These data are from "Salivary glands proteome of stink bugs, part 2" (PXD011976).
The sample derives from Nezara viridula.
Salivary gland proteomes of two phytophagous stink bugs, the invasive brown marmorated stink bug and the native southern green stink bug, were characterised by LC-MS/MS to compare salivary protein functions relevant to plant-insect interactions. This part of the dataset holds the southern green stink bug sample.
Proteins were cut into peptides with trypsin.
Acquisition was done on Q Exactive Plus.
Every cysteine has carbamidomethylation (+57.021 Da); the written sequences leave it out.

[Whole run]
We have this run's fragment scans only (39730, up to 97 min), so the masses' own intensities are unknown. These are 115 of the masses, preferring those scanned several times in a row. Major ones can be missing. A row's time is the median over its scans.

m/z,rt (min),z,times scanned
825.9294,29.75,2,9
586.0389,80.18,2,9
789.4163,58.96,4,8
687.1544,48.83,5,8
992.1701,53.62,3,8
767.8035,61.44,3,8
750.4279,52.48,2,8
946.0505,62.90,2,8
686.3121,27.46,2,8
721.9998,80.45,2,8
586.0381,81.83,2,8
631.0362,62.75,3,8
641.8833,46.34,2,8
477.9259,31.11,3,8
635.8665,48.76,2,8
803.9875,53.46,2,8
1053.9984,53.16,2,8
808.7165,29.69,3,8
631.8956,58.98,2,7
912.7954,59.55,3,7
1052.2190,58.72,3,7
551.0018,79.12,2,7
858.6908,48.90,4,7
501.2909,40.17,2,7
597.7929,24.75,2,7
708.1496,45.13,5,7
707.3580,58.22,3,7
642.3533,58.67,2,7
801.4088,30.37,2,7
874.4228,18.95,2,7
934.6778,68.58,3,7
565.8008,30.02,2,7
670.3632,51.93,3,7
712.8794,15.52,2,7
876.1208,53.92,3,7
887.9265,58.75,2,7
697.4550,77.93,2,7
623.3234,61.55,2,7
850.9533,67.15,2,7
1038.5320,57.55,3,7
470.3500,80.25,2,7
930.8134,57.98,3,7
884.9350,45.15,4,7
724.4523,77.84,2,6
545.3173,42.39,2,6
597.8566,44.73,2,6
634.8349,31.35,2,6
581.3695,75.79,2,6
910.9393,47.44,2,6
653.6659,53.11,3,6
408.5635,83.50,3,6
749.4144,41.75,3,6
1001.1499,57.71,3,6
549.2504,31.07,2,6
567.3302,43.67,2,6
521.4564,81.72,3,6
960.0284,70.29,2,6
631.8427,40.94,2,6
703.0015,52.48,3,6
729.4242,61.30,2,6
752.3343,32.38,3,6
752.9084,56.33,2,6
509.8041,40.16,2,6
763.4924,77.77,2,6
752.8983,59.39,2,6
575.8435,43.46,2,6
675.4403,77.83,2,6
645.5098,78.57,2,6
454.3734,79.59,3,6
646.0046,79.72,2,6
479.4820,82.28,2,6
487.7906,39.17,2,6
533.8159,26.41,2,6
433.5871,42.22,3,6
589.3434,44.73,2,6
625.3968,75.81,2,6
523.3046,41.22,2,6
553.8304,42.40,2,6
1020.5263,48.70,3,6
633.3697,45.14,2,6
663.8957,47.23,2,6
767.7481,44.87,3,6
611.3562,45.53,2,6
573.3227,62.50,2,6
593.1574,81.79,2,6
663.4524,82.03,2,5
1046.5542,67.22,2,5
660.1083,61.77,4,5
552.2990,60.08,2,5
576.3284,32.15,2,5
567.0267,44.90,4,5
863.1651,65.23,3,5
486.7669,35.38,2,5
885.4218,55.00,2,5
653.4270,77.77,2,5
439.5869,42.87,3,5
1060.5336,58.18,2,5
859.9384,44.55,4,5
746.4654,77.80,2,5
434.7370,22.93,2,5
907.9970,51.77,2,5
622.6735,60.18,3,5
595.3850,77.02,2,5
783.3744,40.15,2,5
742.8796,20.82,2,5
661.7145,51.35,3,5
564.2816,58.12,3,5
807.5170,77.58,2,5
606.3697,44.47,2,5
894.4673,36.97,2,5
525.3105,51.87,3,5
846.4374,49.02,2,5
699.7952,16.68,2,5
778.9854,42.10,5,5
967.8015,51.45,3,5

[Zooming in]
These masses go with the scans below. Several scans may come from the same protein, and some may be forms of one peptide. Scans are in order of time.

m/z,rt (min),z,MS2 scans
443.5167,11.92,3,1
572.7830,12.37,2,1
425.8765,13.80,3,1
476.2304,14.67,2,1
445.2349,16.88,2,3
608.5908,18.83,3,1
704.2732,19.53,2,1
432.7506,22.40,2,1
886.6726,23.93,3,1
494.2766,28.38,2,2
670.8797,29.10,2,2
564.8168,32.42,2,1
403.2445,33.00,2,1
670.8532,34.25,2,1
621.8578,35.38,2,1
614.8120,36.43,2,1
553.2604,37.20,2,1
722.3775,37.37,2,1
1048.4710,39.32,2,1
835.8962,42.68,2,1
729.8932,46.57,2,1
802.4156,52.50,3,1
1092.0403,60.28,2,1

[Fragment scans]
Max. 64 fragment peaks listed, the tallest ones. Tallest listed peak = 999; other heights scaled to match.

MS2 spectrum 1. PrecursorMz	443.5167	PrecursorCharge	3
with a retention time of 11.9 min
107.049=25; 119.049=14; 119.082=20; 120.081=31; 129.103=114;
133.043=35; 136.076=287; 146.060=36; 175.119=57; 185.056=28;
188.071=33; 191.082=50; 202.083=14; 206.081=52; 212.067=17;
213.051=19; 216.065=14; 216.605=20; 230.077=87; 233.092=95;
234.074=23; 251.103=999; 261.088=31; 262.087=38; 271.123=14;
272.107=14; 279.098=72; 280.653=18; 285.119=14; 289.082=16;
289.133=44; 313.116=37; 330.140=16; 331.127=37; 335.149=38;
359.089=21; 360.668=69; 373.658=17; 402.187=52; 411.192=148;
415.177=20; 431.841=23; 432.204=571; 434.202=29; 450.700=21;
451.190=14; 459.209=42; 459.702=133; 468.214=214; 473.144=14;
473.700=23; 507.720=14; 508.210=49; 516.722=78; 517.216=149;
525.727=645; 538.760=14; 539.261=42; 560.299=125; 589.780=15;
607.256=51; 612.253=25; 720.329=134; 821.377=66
First choice: DYDNTCKPCR
Posterior probability: 99%
Other contenders: none
From: Basement membrane-specific heparan sulfate proteoglycan core protein (NEZAVI_LOCUS5247, A0A9P0E9U1)
Assignments:
- 133.04: imm. C(cam)
- 136.08: imm. Y
- 175.12: y1
- 202.08: DN-CO internal
- 216.61: y3++
- 230.08: DN internal
- 251.10: a2
- 261.09: b2-H2O
- 262.09: TC internal
- 279.10: b2
- 280.65: y4++
- 289.13: CK internal
- 313.12: DNT-H2O internal
- 331.13: DNT internal
- 335.15: y2
- 360.67: y5++
- 402.19: y6-H2O++
- 411.19: y6++
- 415.18: y3-NH3
- 432.20: y3
- 459.21: y7-H2O++
- 459.70: y7-NH3++
- 468.21: y7++
- 516.72: y8-H2O++
- 517.22: y8-NH3++
- 525.73: y8++
- 560.30: y4
- 607.26: y9++
- 720.33: y5
- 821.38: y6

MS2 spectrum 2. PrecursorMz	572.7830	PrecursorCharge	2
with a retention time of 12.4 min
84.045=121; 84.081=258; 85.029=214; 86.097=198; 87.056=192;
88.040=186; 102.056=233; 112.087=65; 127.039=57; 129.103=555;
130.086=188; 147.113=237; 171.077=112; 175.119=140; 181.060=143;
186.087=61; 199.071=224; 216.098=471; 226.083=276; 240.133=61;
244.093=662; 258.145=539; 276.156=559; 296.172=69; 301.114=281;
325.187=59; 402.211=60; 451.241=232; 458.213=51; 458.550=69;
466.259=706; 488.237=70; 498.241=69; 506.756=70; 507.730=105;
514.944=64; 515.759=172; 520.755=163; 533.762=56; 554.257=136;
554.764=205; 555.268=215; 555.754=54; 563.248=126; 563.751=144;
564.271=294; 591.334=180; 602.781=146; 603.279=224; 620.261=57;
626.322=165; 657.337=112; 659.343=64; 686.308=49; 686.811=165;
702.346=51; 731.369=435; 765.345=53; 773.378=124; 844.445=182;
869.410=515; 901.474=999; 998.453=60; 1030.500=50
First choice: NEGLSRPDEK
Posterior probability: 99%
Other contenders: none
From: Basement membrane-specific heparan sulfate proteoglycan core protein (NEZAVI_LOCUS5247, A0A9P0E9U1)
Assignments:
- 84.05: imm. E-H2O
- 84.08: imm. K-NH3
- 86.10: imm. L/I
- 87.06: a1
- 88.04: imm. D
- 102.06: imm. E
- 112.09: imm. R-NH3
- 129.10: y1-H2O
- 130.09: y1-NH3
- 147.11: y1
- 216.10: a2
- 226.08: b2-H2O
- 244.09: b2
- 258.15: y2-H2O
- 276.16: y2
- 301.11: b3
- 451.24: y8++
- 488.24: y4
- 506.76: y9-H2O++
- 515.76: y9++
- 564.27: p-NH3++
- 626.32: y5-H2O
- 657.34: b6
- 731.37: y6
- 844.45: y7
- 869.41: b8
- 901.47: y8
- 998.45: b9

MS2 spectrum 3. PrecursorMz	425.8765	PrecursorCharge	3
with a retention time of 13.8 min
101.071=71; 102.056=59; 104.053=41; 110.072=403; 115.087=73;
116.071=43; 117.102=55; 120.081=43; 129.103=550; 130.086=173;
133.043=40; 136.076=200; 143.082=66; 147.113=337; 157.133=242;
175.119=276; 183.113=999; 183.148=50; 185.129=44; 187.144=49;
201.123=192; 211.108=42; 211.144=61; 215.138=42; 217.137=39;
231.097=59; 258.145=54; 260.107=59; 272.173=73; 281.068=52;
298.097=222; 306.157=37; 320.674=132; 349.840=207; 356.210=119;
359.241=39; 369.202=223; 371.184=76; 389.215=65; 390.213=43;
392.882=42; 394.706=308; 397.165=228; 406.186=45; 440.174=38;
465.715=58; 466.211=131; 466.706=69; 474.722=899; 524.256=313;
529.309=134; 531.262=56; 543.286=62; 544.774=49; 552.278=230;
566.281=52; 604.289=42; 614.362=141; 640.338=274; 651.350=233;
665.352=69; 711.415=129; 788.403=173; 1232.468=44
First choice: EVVCHVYNQK
Posterior probability: 99%
Other contenders: none
From: Basement membrane-specific heparan sulfate proteoglycan core protein (NEZAVI_LOCUS5247, A0A9P0E9U1)
Assignments:
- 101.07: imm. Q
- 102.06: a1
- 110.07: imm. H
- 129.10: y1-H2O
- 130.09: y1-NH3
- 133.04: imm. C(cam)
- 136.08: imm. Y
- 147.11: y1
- 201.12: a2
- 211.11: b2-H2O
- 258.15: y2-NH3
- 260.11: VC internal
- 298.10: CH internal
- 349.84: y8+++
- 389.22: y3
- 394.71: y6++
- 397.17: VCH internal
- 466.21: y7-NH3++
- 474.72: y7++
- 524.26: y8++
- 552.28: y4
- 651.35: y5
- 788.40: y6

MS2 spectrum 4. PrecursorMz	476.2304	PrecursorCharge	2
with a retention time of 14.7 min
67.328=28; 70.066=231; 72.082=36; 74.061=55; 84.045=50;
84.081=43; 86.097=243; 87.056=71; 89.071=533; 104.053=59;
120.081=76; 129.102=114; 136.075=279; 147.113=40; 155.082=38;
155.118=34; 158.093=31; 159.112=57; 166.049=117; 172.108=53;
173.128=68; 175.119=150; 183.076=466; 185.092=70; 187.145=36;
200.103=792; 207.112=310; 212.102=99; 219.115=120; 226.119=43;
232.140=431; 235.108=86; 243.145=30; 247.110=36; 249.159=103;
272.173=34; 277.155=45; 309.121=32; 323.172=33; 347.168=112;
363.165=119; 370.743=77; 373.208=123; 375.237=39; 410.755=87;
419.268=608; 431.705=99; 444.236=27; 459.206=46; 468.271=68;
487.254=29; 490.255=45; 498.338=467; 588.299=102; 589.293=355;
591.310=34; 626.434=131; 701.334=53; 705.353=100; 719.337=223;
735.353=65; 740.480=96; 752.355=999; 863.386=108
First choice: AQYIEDGR
Posterior probability: 70%
Other contenders: something else, probability 30%
From: Basement membrane-specific heparan sulfate proteoglycan core protein (NEZAVI_LOCUS5247, A0A9P0E9U1), if the peptide is right
Assignments:
- 84.05: imm. E-H2O
- 86.10: imm. L/I
- 136.08: imm. Y
- 158.09: y1-NH3
- 172.11: a2
- 175.12: y1
- 183.08: b2-NH3
- 200.10: b2
- 232.14: y2
- 249.16: YI-CO internal
- 277.16: YI internal
- 347.17: y3
- 363.17: b3
- 431.71: y7-H2O++
- 589.29: y5
- 752.36: y6
- 863.39: y7-NH3

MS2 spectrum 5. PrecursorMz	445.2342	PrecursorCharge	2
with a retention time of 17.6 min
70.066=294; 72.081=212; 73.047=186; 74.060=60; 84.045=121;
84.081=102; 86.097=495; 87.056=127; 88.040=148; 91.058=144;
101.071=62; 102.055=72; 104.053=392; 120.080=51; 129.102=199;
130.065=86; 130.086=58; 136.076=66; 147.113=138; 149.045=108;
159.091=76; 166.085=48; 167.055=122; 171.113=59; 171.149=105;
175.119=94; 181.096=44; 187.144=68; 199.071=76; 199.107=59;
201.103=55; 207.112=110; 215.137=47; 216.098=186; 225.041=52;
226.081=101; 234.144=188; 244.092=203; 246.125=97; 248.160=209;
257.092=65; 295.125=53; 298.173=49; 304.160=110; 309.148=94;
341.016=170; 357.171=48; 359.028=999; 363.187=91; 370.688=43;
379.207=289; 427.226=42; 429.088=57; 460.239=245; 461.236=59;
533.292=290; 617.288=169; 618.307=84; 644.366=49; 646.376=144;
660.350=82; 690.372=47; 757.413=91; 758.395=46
First choice: NEIGIDTK
Posterior probability: 99%
Other contenders: none
From: Basement membrane-specific heparan sulfate proteoglycan core protein (NEZAVI_LOCUS5247, A0A9P0E9U1)
Assignments:
- 74.06: imm. T
- 84.05: imm. E-H2O
- 84.08: imm. K-NH3
- 86.10: imm. L/I
- 87.06: a1
- 88.04: imm. D
- 102.06: imm. E
- 129.10: y1-H2O
- 130.09: y1-NH3
- 147.11: y1
- 216.10: a2
- 226.08: b2-H2O
- 244.09: b2
- 248.16: y2
- 363.19: y3
- 379.21: y7-H2O++
- 533.29: y5
- 646.38: y6
- 757.41: y7-H2O
- 758.40: y7-NH3

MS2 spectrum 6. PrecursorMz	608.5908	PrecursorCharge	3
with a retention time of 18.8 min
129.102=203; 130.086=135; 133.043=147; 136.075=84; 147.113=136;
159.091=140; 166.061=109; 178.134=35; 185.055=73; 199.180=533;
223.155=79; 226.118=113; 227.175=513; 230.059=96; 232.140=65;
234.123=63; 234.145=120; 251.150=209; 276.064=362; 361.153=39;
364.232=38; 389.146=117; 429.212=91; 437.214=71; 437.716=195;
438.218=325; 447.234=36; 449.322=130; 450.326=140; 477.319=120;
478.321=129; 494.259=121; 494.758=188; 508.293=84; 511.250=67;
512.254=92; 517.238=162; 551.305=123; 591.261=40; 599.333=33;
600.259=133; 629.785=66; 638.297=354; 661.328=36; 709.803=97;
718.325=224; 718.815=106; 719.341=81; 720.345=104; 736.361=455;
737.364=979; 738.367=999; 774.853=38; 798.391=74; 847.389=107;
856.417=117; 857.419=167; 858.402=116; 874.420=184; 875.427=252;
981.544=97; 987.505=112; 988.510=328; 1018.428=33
First choice: CDICPENHHVDNWK
Posterior probability: 99%
Other contenders: none
From: Basement membrane-specific heparan sulfate proteoglycan core protein (NEZAVI_LOCUS5247, A0A9P0E9U1)
Assignments:
- 129.10: y1-H2O
- 130.09: y1-NH3
- 133.04: a1
- 147.11: y1
- 159.09: imm. W
- 276.06: b2
- 361.15: a3
- 389.15: b3
- 447.23: y3
- 629.79: y10-NH3++
- 638.30: y10++
- 661.33: y5
- 709.80: y11-NH3++
- 774.85: y12++
- 798.39: y6

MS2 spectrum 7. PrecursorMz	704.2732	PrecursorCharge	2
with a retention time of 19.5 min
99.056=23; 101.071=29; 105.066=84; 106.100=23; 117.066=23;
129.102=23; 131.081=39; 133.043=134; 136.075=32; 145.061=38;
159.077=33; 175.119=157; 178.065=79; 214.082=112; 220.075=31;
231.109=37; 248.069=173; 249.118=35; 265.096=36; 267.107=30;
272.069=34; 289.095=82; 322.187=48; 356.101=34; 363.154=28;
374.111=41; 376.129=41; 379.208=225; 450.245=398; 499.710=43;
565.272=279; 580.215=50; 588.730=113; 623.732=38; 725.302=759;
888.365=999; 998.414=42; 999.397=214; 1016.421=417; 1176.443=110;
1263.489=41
First choice: GSSCQYCDAGFR
Posterior probability: 99%
Other contenders: none
From: Basement membrane-specific heparan sulfate proteoglycan core protein (NEZAVI_LOCUS5247, A0A9P0E9U1)
Assignments:
- 101.07: imm. Q
- 117.07: a2
- 133.04: imm. C(cam)
- 136.08: imm. Y
- 145.06: b2
- 175.12: y1
- 214.08: b3-H2O
- 220.08: SC-CO internal
- 248.07: SC internal
- 289.10: CQ internal
- 322.19: y2
- 363.15: y6++
- 374.11: b4-H2O
- 376.13: SCQ internal
- 379.21: y3
- 450.25: y4
- 499.71: y8-H2O++
- 565.27: y5
- 580.22: y9-NH3++
- 588.73: y9++
- 623.73: y10-NH3++
- 725.30: y6
- 888.37: y7
- 998.41: y8-H2O
- 999.40: y8-NH3
- 1016.42: y8
- 1176.44: y9
- 1263.49: y10

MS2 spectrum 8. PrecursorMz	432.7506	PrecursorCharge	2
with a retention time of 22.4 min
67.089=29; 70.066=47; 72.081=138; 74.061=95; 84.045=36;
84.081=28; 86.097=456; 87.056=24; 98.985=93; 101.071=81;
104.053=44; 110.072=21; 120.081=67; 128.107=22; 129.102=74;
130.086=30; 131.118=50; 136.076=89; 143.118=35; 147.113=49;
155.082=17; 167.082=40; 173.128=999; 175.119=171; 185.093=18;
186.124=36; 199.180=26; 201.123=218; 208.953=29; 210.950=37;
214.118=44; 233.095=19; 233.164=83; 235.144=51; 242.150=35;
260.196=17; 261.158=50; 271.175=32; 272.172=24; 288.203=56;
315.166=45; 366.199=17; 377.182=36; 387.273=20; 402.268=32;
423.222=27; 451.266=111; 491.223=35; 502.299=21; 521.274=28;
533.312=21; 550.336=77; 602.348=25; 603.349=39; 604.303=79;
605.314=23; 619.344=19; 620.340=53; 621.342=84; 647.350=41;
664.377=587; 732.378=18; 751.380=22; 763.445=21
First choice: TVNVYIR
Posterior probability: 99%
Other contenders: none
From: Basement membrane-specific heparan sulfate proteoglycan core protein (NEZAVI_LOCUS5247, A0A9P0E9U1)
Assignments:
- 72.08: imm. V
- 74.06: a1
- 86.10: imm. L/I
- 87.06: imm. N
- 136.08: imm. Y
- 173.13: a2
- 175.12: y1
- 186.12: VN-CO internal
- 201.12: b2
- 214.12: VN internal
- 271.18: y2-NH3
- 288.20: y2
- 315.17: b3
- 377.18: NVY internal
- 451.27: y3
- 533.31: y4-NH3
- 550.34: y4
- 647.35: y5-NH3
- 664.38: y5
- 763.45: y6

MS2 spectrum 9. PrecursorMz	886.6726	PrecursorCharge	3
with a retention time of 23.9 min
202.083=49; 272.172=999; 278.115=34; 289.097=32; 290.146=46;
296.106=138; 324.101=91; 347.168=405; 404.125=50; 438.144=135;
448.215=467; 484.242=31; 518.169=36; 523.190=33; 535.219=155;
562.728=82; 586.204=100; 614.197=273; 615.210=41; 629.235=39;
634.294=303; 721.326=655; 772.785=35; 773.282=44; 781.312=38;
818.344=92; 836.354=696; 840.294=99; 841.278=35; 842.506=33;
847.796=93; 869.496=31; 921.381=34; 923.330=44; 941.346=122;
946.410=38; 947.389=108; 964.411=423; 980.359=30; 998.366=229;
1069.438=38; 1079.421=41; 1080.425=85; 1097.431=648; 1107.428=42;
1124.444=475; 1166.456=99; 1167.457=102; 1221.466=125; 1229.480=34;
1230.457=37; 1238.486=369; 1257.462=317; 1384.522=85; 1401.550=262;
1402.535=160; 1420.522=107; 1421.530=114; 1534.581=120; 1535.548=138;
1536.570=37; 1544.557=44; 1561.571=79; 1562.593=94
First choice: SNDCHPETGVCYNCQDSWTGDR
Posterior probability: 99%
Other contenders: none
From: Basement membrane-specific heparan sulfate proteoglycan core protein (NEZAVI_LOCUS5247, A0A9P0E9U1)
Assignments:
- 202.08: b2
- 278.12: YN internal
- 289.10: CQ internal
- 290.15: y2
- 296.11: CY-CO internal
- 324.10: CY internal
- 347.17: y3
- 404.13: CQD internal
- 438.14: CYN internal
- 448.22: y4
- 484.24: PETGV internal
- 518.17: NCQD internal
- 562.73: y9++
- 586.20: a5
- 614.20: b5
- 629.24: b11++
- 634.29: y5
- 721.33: y6
- 772.79: y12-NH3++
- 773.28: y12-NH3++ iso1
- 781.31: y19+++
- 818.34: y7-H2O
- 836.35: y7
- 840.29: b7
- 847.80: b14++
- 923.33: b8-H2O
- 941.35: b8
- 946.41: y8-H2O
- 947.39: y8-NH3
- 964.41: y8
- 980.36: b9-H2O
- 998.37: b9
- 1069.44: a10
- 1079.42: b10-H2O
- 1097.43: b10
- 1124.44: y9
- 1221.47: y10-NH3
- 1238.49: y10
- 1257.46: b11
- 1384.52: y11-NH3
- 1401.55: y11
- 1420.52: b12
- 1421.53: b12 iso1
- 1534.58: b13
- 1544.56: y12-NH3
- 1561.57: y12

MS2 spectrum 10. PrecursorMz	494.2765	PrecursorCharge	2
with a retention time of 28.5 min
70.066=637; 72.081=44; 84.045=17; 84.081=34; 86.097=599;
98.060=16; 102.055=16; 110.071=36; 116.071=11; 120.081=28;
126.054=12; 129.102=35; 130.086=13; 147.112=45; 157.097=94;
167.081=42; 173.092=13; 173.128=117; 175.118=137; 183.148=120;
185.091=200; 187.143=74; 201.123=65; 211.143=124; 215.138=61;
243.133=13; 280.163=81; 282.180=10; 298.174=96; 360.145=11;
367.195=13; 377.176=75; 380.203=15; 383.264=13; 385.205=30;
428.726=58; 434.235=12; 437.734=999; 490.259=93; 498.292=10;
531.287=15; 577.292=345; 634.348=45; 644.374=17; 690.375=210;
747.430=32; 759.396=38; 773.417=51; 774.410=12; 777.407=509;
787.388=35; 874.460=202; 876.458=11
First choice: IPSLSISDR
Posterior probability: 99%
Other contenders: none
From: Basement membrane-specific heparan sulfate proteoglycan core protein (NEZAVI_LOCUS5247, A0A9P0E9U1)
Assignments:
- 70.07: imm. P
- 86.10: imm. L/I
- 157.10: PS-CO internal
- 167.08: PS-H2O internal
- 173.13: SL-CO internal
- 175.12: y1
- 183.15: a2
- 185.09: PS internal
- 201.12: SL internal
- 211.14: b2
- 280.16: b3-H2O
- 298.17: b3
- 377.18: y3
- 380.20: y7-H2O++
- 385.21: PSLS internal
- 428.73: y8-H2O++
- 437.73: y8++
- 490.26: y4
- 498.29: b5
- 577.29: y5
- 690.38: y6
- 759.40: y7-H2O
- 777.41: y7
- 874.46: y8

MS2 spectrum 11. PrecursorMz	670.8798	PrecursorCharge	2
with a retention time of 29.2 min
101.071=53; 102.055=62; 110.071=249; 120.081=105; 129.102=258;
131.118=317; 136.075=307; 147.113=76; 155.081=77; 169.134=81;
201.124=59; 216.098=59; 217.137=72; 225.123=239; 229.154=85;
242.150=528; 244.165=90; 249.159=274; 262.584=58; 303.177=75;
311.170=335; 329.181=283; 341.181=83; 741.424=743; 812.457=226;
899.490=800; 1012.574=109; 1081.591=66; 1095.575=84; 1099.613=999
First choice: IQSISAPLVEQR
Posterior probability: 99%
Other contenders: none
From: Basement membrane-specific heparan sulfate proteoglycan core protein (NEZAVI_LOCUS5247, A0A9P0E9U1)
Assignments:
- 101.07: imm. Q
- 102.06: imm. E
- 201.12: SI internal
- 216.10: QS internal
- 225.12: b2-NH3
- 242.15: b2
- 303.18: y2
- 311.17: b3-H2O
- 329.18: b3
- 741.42: y6
- 812.46: y7
- 899.49: y8
- 1012.57: y9
- 1081.59: y10-H2O
- 1099.61: y10

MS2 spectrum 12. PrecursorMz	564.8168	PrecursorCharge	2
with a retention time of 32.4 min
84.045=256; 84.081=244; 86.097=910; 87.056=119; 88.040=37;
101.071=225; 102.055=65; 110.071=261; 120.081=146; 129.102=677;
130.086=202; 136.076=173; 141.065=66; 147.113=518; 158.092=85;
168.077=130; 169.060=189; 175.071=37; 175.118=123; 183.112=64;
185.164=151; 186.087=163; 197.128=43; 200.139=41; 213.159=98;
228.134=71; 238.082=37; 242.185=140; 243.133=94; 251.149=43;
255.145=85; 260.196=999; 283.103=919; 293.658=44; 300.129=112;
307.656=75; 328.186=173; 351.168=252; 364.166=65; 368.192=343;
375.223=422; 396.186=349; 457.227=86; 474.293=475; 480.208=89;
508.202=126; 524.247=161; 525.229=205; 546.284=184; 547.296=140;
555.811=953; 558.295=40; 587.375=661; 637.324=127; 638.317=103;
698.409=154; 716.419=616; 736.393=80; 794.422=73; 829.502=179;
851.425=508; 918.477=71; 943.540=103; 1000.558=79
First choice: QGNLEIVDLK
Posterior probability: 99%
Other contenders: none
From: Basement membrane-specific heparan sulfate proteoglycan core protein (NEZAVI_LOCUS5247, A0A9P0E9U1)
Assignments:
- 84.05: imm. E-H2O
- 84.08: imm. K-NH3
- 86.10: imm. L/I
- 87.06: imm. N
- 88.04: imm. D
- 101.07: a1
- 102.06: imm. E
- 129.10: y1-H2O
- 130.09: y1-NH3
- 147.11: y1
- 158.09: a2
- 168.08: b2-H2O
- 169.06: b2-NH3
- 185.16: IV-CO internal
- 186.09: b2
- 200.14: NL-CO internal
- 213.16: IV internal
- 228.13: NL internal
- 242.19: y2-H2O
- 243.13: LE internal
- 260.20: y2
- 283.10: b3-NH3
- 300.13: b3
- 328.19: IVD internal
- 375.22: y3
- 396.19: b4-NH3
- 457.23: EIVD internal
- 474.29: y4
- 524.25: b5-H2O
- 525.23: b5-NH3
- 555.81: p-H2O++
- 587.38: y5
- 637.32: b6-H2O
- 638.32: b6-NH3
- 698.41: y6-H2O
- 716.42: y6
- 736.39: b7-H2O
- 829.50: y7
- 851.43: b8-H2O
- 943.54: y8
- 1000.56: y9

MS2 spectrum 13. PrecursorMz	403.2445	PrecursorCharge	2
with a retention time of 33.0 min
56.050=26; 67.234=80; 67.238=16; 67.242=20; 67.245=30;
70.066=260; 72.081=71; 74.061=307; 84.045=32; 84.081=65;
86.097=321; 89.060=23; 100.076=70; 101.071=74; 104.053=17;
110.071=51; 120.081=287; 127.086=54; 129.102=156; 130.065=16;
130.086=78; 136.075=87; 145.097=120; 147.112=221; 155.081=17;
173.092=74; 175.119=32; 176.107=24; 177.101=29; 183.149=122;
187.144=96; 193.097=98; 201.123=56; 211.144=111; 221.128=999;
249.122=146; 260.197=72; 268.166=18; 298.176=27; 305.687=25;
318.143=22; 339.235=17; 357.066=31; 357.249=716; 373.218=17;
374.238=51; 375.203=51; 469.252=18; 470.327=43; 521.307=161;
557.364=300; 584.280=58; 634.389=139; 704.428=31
First choice: TFSIPIK
Posterior probability: 99%
Other contenders: none
From: Basement membrane-specific heparan sulfate proteoglycan core protein (NEZAVI_LOCUS5247, A0A9P0E9U1)
Assignments:
- 70.07: imm. P
- 74.06: a1
- 84.08: imm. K-NH3
- 86.10: imm. L/I
- 120.08: imm. F
- 129.10: y1-H2O
- 130.09: y1-NH3
- 147.11: y1
- 183.15: IP-CO internal
- 201.12: SI internal
- 211.14: IP internal
- 221.13: a2
- 249.12: b2
- 260.20: y2
- 298.18: SIP internal
- 318.14: b3-H2O
- 339.24: y3-H2O
- 357.25: y3
- 470.33: y4
- 557.36: y5
- 704.43: y6

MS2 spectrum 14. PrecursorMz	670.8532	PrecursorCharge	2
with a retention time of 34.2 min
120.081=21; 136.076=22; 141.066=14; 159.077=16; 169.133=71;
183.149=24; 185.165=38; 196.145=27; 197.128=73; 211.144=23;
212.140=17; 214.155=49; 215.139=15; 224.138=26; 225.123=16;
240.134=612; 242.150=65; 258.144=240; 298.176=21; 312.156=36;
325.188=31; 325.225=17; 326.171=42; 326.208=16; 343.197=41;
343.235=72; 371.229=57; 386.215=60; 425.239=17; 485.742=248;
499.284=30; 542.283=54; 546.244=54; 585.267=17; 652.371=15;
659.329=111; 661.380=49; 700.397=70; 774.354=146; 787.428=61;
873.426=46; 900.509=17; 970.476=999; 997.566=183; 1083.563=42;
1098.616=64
First choice: GTVIPVDICPGGR
Posterior probability: 99%
Other contenders: none
From: Basement membrane-specific heparan sulfate proteoglycan core protein (NEZAVI_LOCUS5247, A0A9P0E9U1)
Assignments:
- 141.07: b2-H2O
- 159.08: b2
- 169.13: PV-CO internal
- 183.15: IP-CO internal
- 197.13: PV internal
- 211.14: IP internal
- 240.13: b3-H2O
- 258.14: b3
- 312.16: PVD internal
- 343.24: a4
- 371.23: b4
- 386.22: y4
- 425.24: IPVD internal
- 485.74: y9++
- 542.28: y10++
- 546.24: y5
- 585.27: PVDIC internal
- 659.33: y6
- 774.35: y7
- 873.43: y8
- 970.48: y9
- 1083.56: y10
Likely also present: QLTPLSPEVISR/2 at m/z 670.38, with b2 242.15, b3 343.20, y6 700.40, y7 787.43, y8 900.51, y9 997.57, y10 1098.62

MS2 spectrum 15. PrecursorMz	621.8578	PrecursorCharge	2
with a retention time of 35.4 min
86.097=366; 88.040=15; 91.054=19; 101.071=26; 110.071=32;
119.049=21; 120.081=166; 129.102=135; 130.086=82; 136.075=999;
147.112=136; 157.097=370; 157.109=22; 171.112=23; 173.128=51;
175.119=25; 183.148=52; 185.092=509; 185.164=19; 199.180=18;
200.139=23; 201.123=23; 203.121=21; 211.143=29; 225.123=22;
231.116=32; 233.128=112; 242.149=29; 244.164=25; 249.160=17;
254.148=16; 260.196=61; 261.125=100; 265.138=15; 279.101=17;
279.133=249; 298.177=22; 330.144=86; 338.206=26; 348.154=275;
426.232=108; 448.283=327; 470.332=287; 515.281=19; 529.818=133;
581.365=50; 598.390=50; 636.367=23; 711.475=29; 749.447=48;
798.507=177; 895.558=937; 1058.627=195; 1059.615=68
First choice: SPYPSIQPIIK
Posterior probability: 99%
Other contenders: none
From: Basement membrane-specific heparan sulfate proteoglycan core protein (NEZAVI_LOCUS5247, A0A9P0E9U1)
Assignments:
- 86.10: imm. L/I
- 101.07: imm. Q
- 129.10: y1-H2O
- 130.09: y1-NH3
- 136.08: imm. Y
- 147.11: y1
- 157.10: a2
- 173.13: SI-CO internal
- 183.15: PI-CO internal
- 185.09: b2
- 201.12: SI internal
- 211.14: PI internal
- 233.13: PY-CO internal
- 242.15: IQ internal
- 260.20: y2
- 261.13: PY internal
- 298.18: PSI internal
- 330.14: b3-H2O
- 348.15: b3
- 426.23: PSIQ internal
- 448.28: y8++
- 470.33: y4
- 529.82: y9++
- 581.37: y5-NH3
- 598.39: y5
- 636.37: PSIQPI internal
- 711.48: y6
- 798.51: y7
- 895.56: y8
- 1058.63: y9

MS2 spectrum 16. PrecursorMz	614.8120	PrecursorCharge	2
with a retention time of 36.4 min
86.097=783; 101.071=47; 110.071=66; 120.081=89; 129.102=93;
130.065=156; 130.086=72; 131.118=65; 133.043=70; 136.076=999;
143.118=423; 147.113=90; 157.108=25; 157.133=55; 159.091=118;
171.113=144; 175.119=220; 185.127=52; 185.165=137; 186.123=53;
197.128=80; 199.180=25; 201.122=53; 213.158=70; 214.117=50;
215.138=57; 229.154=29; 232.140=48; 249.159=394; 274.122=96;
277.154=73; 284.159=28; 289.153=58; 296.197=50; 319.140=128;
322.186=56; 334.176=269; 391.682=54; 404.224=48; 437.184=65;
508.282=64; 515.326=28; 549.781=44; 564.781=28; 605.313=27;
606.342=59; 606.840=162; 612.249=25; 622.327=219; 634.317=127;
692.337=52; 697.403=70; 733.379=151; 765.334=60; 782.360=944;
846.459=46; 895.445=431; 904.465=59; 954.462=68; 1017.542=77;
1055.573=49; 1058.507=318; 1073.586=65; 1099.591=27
First choice: GIYICNSVFR
Posterior probability: 99%
Other contenders: none
From: Basement membrane-specific heparan sulfate proteoglycan core protein (NEZAVI_LOCUS5247, A0A9P0E9U1)
Assignments:
- 86.10: imm. L/I
- 120.08: imm. F
- 133.04: imm. C(cam)
- 136.08: imm. Y
- 143.12: a2
- 157.11: y1-H2O
- 171.11: b2
- 175.12: y1
- 249.16: IY-CO internal
- 274.12: IC internal
- 277.15: IY internal
- 322.19: y2
- 334.18: b3
- 391.68: y6++
- 404.22: y3-NH3
- 437.18: YIC internal
- 508.28: y4
- 622.33: y5
- 765.33: y6-NH3
- 782.36: y6
- 895.45: y7
- 1058.51: y8

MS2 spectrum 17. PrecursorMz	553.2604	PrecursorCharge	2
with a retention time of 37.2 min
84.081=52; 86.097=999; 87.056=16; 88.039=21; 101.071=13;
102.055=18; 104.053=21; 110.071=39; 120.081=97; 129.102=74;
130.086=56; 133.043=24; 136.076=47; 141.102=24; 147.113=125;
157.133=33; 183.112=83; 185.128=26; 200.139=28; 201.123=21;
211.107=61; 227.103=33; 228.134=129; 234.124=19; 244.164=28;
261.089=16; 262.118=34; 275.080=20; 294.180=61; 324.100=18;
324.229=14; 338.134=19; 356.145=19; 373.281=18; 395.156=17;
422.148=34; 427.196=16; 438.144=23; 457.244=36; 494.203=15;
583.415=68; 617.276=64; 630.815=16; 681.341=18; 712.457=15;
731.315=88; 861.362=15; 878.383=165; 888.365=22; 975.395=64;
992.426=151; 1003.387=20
First choice: INFNCYFK
Posterior probability: 99%
Other contenders: none
From: Basement membrane-specific heparan sulfate proteoglycan core protein (NEZAVI_LOCUS5247, A0A9P0E9U1)
Assignments:
- 84.08: imm. K-NH3
- 86.10: imm. L/I
- 87.06: imm. N
- 120.08: imm. F
- 129.10: y1-H2O
- 130.09: y1-NH3
- 133.04: imm. C(cam)
- 136.08: imm. Y
- 147.11: y1
- 200.14: a2
- 211.11: b2-NH3
- 228.13: b2
- 234.12: NF-CO internal
- 262.12: NF internal
- 275.08: NC internal
- 294.18: y2
- 324.10: CY internal
- 422.15: FNC internal
- 438.14: NCY internal
- 457.24: y3
- 617.28: y4
- 731.32: y5
- 861.36: y6-NH3
- 878.38: y6
- 975.40: y7-NH3
- 992.43: y7

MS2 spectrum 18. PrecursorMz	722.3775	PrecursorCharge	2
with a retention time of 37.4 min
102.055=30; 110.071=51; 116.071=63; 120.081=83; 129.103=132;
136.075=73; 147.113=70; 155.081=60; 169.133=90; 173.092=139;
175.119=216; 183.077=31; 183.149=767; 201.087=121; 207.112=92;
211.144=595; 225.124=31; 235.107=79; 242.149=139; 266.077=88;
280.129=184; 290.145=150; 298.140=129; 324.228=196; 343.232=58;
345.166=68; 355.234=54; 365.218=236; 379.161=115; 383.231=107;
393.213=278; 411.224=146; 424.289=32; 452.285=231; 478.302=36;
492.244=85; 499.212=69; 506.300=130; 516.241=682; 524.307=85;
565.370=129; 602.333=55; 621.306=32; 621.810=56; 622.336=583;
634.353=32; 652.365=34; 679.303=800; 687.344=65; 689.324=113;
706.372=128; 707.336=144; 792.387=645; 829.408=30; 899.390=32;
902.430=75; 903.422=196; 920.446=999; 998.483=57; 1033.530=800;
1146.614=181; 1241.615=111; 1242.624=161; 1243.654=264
First choice: EAPIIQLYPEDR
Posterior probability: 99%
Other contenders: none
From: Basement membrane-specific heparan sulfate proteoglycan core protein (NEZAVI_LOCUS5247, A0A9P0E9U1)
Assignments:
- 102.06: a1
- 136.08: imm. Y
- 173.09: a2
- 175.12: y1
- 183.08: b2-H2O
- 183.15: PI-CO internal
- 201.09: b2
- 211.14: PI internal
- 242.15: IQ internal
- 280.13: b3-H2O
- 290.15: y2
- 298.14: b3
- 324.23: PII internal
- 355.23: IIQ internal
- 383.23: a4
- 393.21: b4-H2O
- 411.22: b4
- 452.29: PIIQ internal
- 499.21: y4-NH3
- 506.30: b5-H2O
- 516.24: y4
- 524.31: b5
- 565.37: PIIQL internal
- 622.34: y10++
- 634.35: b6-H2O
- 652.37: b6
- 679.30: y5
- 792.39: y6
- 902.43: y7-H2O
- 903.42: y7-NH3
- 920.45: y7
- 1033.53: y8
- 1146.61: y9

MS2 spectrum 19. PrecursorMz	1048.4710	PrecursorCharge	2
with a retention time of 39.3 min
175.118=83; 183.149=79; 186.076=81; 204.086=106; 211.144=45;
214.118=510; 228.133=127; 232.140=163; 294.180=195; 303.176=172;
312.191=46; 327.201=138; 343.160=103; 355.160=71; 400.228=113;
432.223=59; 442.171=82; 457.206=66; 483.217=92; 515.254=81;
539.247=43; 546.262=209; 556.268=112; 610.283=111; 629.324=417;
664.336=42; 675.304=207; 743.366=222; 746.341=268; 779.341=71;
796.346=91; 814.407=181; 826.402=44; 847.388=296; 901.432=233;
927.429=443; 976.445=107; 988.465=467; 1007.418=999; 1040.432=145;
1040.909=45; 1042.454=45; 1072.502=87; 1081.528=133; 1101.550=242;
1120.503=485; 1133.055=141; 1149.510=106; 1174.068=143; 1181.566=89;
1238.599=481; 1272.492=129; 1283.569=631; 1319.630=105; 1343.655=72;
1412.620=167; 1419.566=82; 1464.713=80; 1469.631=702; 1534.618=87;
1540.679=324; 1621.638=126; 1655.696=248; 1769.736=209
First choice: VNLNDAGEYICTAENEAGR
Posterior probability: 99%
Other contenders: none
From: Basement membrane-specific heparan sulfate proteoglycan core protein (NEZAVI_LOCUS5247, A0A9P0E9U1)
Assignments:
- 175.12: y1
- 214.12: b2
- 228.13: NL internal
- 232.14: y2
- 303.18: y3
- 327.20: b3
- 343.16: LND internal
- 432.22: y4
- 457.21: NLND internal
- 539.25: b5-NH3
- 546.26: y5
- 556.27: b5
- 610.28: b6-NH3
- 675.30: y6
- 746.34: y7
- 796.35: b8-NH3
- 847.39: y8
- 976.45: b9
- 1007.42: y9
- 1072.50: b10-NH3
- 1120.50: y10
- 1283.57: y11
- 1412.62: y12
- 1469.63: y13
- 1540.68: y14
- 1655.70: y15
- 1769.74: y16

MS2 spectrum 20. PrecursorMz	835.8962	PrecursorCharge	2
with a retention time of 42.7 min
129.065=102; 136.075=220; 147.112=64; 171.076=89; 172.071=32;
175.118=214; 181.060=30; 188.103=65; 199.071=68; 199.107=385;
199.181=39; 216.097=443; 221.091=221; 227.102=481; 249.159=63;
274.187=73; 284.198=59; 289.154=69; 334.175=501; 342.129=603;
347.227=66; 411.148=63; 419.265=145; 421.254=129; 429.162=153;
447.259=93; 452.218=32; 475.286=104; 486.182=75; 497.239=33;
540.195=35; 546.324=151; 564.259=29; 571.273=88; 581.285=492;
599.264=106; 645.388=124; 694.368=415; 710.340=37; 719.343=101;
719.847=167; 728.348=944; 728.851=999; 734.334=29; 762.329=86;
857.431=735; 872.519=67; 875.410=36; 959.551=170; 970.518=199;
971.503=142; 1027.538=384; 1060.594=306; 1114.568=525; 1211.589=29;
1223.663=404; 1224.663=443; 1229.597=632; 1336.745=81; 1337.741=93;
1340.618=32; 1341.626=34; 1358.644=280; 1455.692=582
First choice: TNPEDSGLYICFVR
Posterior probability: 99%
Other contenders: none
From: Basement membrane-specific heparan sulfate proteoglycan core protein (NEZAVI_LOCUS5247, A0A9P0E9U1)
Assignments:
- 136.08: imm. Y
- 175.12: y1
- 188.10: a2
- 199.07: b2-NH3
- 199.11: PE-CO internal
- 216.10: b2
- 227.10: PE internal
- 274.19: y2
- 342.13: PED internal
- 421.25: y3
- 429.16: PEDS internal
- 486.18: PEDSG internal
- 540.20: b5-NH3
- 564.26: y4-NH3
- 581.29: y4
- 599.26: PEDSGL internal
- 694.37: y5
- 719.34: y12-H2O++
- 719.85: y12-H2O++ iso1
- 728.35: y12++
- 728.85: y12++ iso1
- 857.43: y6
- 970.52: y7
- 1027.54: y8
- 1114.57: y9
- 1211.59: y10-H2O
- 1229.60: y10
- 1340.62: y11-H2O
- 1341.63: y11-H2O iso1
- 1358.64: y11
- 1455.69: y12
Likely also present: YGLIYTSNIVAGASIK/2 at m/z 835.46, with y1 147.11, b2 221.09, b3 334.18, y3 347.23, b4 447.26, y5 475.29, y6 546.32, y7 645.39, y9 872.52, y10 959.55, y11 1060.59, y12 1223.66, y13 1336.75

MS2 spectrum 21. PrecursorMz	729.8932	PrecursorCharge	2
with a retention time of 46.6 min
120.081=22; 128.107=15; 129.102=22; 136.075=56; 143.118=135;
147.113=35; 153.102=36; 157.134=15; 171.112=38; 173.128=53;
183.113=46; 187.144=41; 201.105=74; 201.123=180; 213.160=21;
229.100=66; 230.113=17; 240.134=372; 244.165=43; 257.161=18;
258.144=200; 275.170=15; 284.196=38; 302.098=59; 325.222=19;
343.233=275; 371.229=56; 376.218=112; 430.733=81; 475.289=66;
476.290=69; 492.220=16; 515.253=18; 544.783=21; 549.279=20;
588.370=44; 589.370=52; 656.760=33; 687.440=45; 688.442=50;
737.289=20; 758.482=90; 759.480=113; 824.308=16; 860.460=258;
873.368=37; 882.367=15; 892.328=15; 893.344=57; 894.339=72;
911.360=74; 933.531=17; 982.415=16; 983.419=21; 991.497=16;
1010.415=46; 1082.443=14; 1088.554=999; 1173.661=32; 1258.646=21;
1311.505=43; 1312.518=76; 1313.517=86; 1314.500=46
First choice: VTGIPMPTITWSR
Posterior probability: 99%
Other contenders: none
From: Basement membrane-specific heparan sulfate proteoglycan core protein (NEZAVI_LOCUS5247, A0A9P0E9U1)
Assignments:
- 143.12: GI-CO internal
- 171.11: GI internal
- 173.13: a2
- 183.11: b2-H2O
- 201.11: PM-CO internal
- 201.12: b2
- 229.10: PM internal
- 240.13: b3-H2O
- 258.14: b3
- 343.23: a4
- 371.23: b4
- 430.73: y7++
- 544.78: y9++
- 549.28: y4
- 860.46: y7
- 991.50: y8
- 1088.55: y9
- 1258.65: y11

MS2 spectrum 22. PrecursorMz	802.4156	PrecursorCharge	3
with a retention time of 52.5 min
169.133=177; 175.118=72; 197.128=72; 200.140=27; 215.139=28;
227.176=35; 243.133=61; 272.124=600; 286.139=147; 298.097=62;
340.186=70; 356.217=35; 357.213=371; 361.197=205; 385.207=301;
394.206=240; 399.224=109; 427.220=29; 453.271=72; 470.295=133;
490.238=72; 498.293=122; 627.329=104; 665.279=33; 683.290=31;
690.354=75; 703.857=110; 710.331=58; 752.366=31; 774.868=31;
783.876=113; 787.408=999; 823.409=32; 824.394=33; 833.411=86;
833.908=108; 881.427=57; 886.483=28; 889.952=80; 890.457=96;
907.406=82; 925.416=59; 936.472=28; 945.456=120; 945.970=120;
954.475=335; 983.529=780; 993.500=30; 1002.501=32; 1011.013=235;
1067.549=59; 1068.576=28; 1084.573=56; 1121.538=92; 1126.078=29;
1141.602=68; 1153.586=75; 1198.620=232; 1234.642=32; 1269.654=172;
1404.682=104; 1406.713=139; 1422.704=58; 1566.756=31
First choice: VGDLIEIVCHAGGTPVPSIEWR
Posterior probability: 99%
Other contenders: none
From: Basement membrane-specific heparan sulfate proteoglycan core protein (NEZAVI_LOCUS5247, A0A9P0E9U1)
Assignments:
- 169.13: PV-CO internal
- 175.12: y1
- 197.13: PV internal
- 215.14: IE-CO internal
- 227.18: LI internal
- 243.13: IE internal
- 272.12: b3
- 286.14: GDL internal
- 298.10: CH internal
- 356.22: LIE internal
- 357.21: a4
- 361.20: y2
- 385.21: b4
- 394.21: y6++
- 399.22: GDLI internal
- 427.22: PSIE internal
- 470.30: a5
- 490.24: y3
- 498.29: b5
- 627.33: b6
- 690.35: y5
- 703.86: y13++
- 774.87: y14-H2O++
- 783.88: y14++
- 787.41: y6
- 824.39: y15-H2O++
- 833.41: y15++
- 833.91: y15++ iso1
- 886.48: y7
- 889.95: y16++
- 890.46: y16++ iso1
- 945.46: y17-H2O++
- 945.97: y17-NH3++
- 954.48: y17++
- 983.53: y8
- 1002.50: y18-NH3++
- 1011.01: y18++
- 1067.55: y19++
- 1084.57: y9
- 1141.60: y10
- 1153.59: y21++
- 1198.62: y11
- 1269.65: y12
- 1404.68: b14-H2O
- 1406.71: y13
- 1422.70: b14
- 1566.76: y14

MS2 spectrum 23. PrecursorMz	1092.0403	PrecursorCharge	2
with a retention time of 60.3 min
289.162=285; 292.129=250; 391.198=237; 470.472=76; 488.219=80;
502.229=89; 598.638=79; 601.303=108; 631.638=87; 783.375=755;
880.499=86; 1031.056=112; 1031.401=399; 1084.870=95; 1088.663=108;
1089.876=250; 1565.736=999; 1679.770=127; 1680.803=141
First choice: SGFVLNPPMNEIGYIFDNR
Posterior probability: 90%
Other contenders: none
From: Basement membrane-specific heparan sulfate proteoglycan core protein (NEZAVI_LOCUS5247, A0A9P0E9U1)
Assignments:
- 289.16: y2
- 292.13: b3
- 391.20: b4
- 488.22: MNEI internal
- 601.30: b6-NH3
- 783.38: y13++
- 1565.74: y13
- 1679.77: y14

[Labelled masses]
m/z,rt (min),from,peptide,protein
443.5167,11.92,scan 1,DYDNTCKPCR,Basement membrane-specific heparan sulfate proteoglycan core protein (A0A9P0E9U1)
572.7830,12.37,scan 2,NEGLSRPDEK,Basement membrane-specific heparan sulfate proteoglycan core protein (A0A9P0E9U1)
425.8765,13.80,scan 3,EVVCHVYNQK,Basement membrane-specific heparan sulfate proteoglycan core protein (A0A9P0E9U1)
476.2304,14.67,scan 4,AQYIEDGR (uncertain),"Basement membrane-specific heparan sulfate proteoglycan core protein (A0A9P0E9U1), if the peptide is right"
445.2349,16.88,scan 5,NEIGIDTK,Basement membrane-specific heparan sulfate proteoglycan core protein (A0A9P0E9U1)
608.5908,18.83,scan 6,CDICPENHHVDNWK,Basement membrane-specific heparan sulfate proteoglycan core protein (A0A9P0E9U1)
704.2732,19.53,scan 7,GSSCQYCDAGFR,Basement membrane-specific heparan sulfate proteoglycan core protein (A0A9P0E9U1)
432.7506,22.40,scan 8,TVNVYIR,Basement membrane-specific heparan sulfate proteoglycan core protein (A0A9P0E9U1)
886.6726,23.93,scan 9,SNDCHPETGVCYNCQDSWTGDR,Basement membrane-specific heparan sulfate proteoglycan core protein (A0A9P0E9U1)
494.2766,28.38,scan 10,IPSLSISDR,Basement membrane-specific heparan sulfate proteoglycan core protein (A0A9P0E9U1)
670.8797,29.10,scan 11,IQSISAPLVEQR,Basement membrane-specific heparan sulfate proteoglycan core protein (A0A9P0E9U1)
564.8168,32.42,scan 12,QGNLEIVDLK,Basement membrane-specific heparan sulfate proteoglycan core protein (A0A9P0E9U1)
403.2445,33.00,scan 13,TFSIPIK,Basement membrane-specific heparan sulfate proteoglycan core protein (A0A9P0E9U1)
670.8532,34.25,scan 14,GTVIPVDICPGGR,Basement membrane-specific heparan sulfate proteoglycan core protein (A0A9P0E9U1)
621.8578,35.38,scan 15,SPYPSIQPIIK,Basement membrane-specific heparan sulfate proteoglycan core protein (A0A9P0E9U1)
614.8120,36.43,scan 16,GIYICNSVFR,Basement membrane-specific heparan sulfate proteoglycan core protein (A0A9P0E9U1)
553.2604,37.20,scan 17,INFNCYFK,Basement membrane-specific heparan sulfate proteoglycan core protein (A0A9P0E9U1)
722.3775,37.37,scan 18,EAPIIQLYPEDR,Basement membrane-specific heparan sulfate proteoglycan core protein (A0A9P0E9U1)
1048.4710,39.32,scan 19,VNLNDAGEYICTAENEAGR,Basement membrane-specific heparan sulfate proteoglycan core protein (A0A9P0E9U1)
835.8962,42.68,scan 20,TNPEDSGLYICFVR,Basement membrane-specific heparan sulfate proteoglycan core protein (A0A9P0E9U1)
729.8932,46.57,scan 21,VTGIPMPTITWSR,Basement membrane-specific heparan sulfate proteoglycan core protein (A0A9P0E9U1)
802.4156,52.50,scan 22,VGDLIEIVCHAGGTPVPSIEWR,Basement membrane-specific heparan sulfate proteoglycan core protein (A0A9P0E9U1)
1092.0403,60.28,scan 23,SGFVLNPPMNEIGYIFDNR,Basement membrane-specific heparan sulfate proteoglycan core protein (A0A9P0E9U1)

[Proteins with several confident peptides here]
- Scans 1, 2, 3, 5, 6, 7, 8, 9, 10, 11, 12, 13, 14, 15, 16, 17, 18, 19, 20, 21, 22 and 23: 22 peptides of Basement membrane-specific heparan sulfate proteoglycan core protein (NEZAVI_LOCUS5247, A0A9P0E9U1). These scans cover residues 1558-1569, 1640-1651, 1671-1706, 1722-1734, 1811-1829, 1886-1895, 1897-1903, 1993-2002, 2056-2063, 2111-2120, 2141-2151, 2207-2216, 2262-2283, 2320-2334, 2397-2410, 2493-2511, 2527-2538, 2554-2566 and 2589-2607 of its 3927 residues. Scan 4 may belong here too.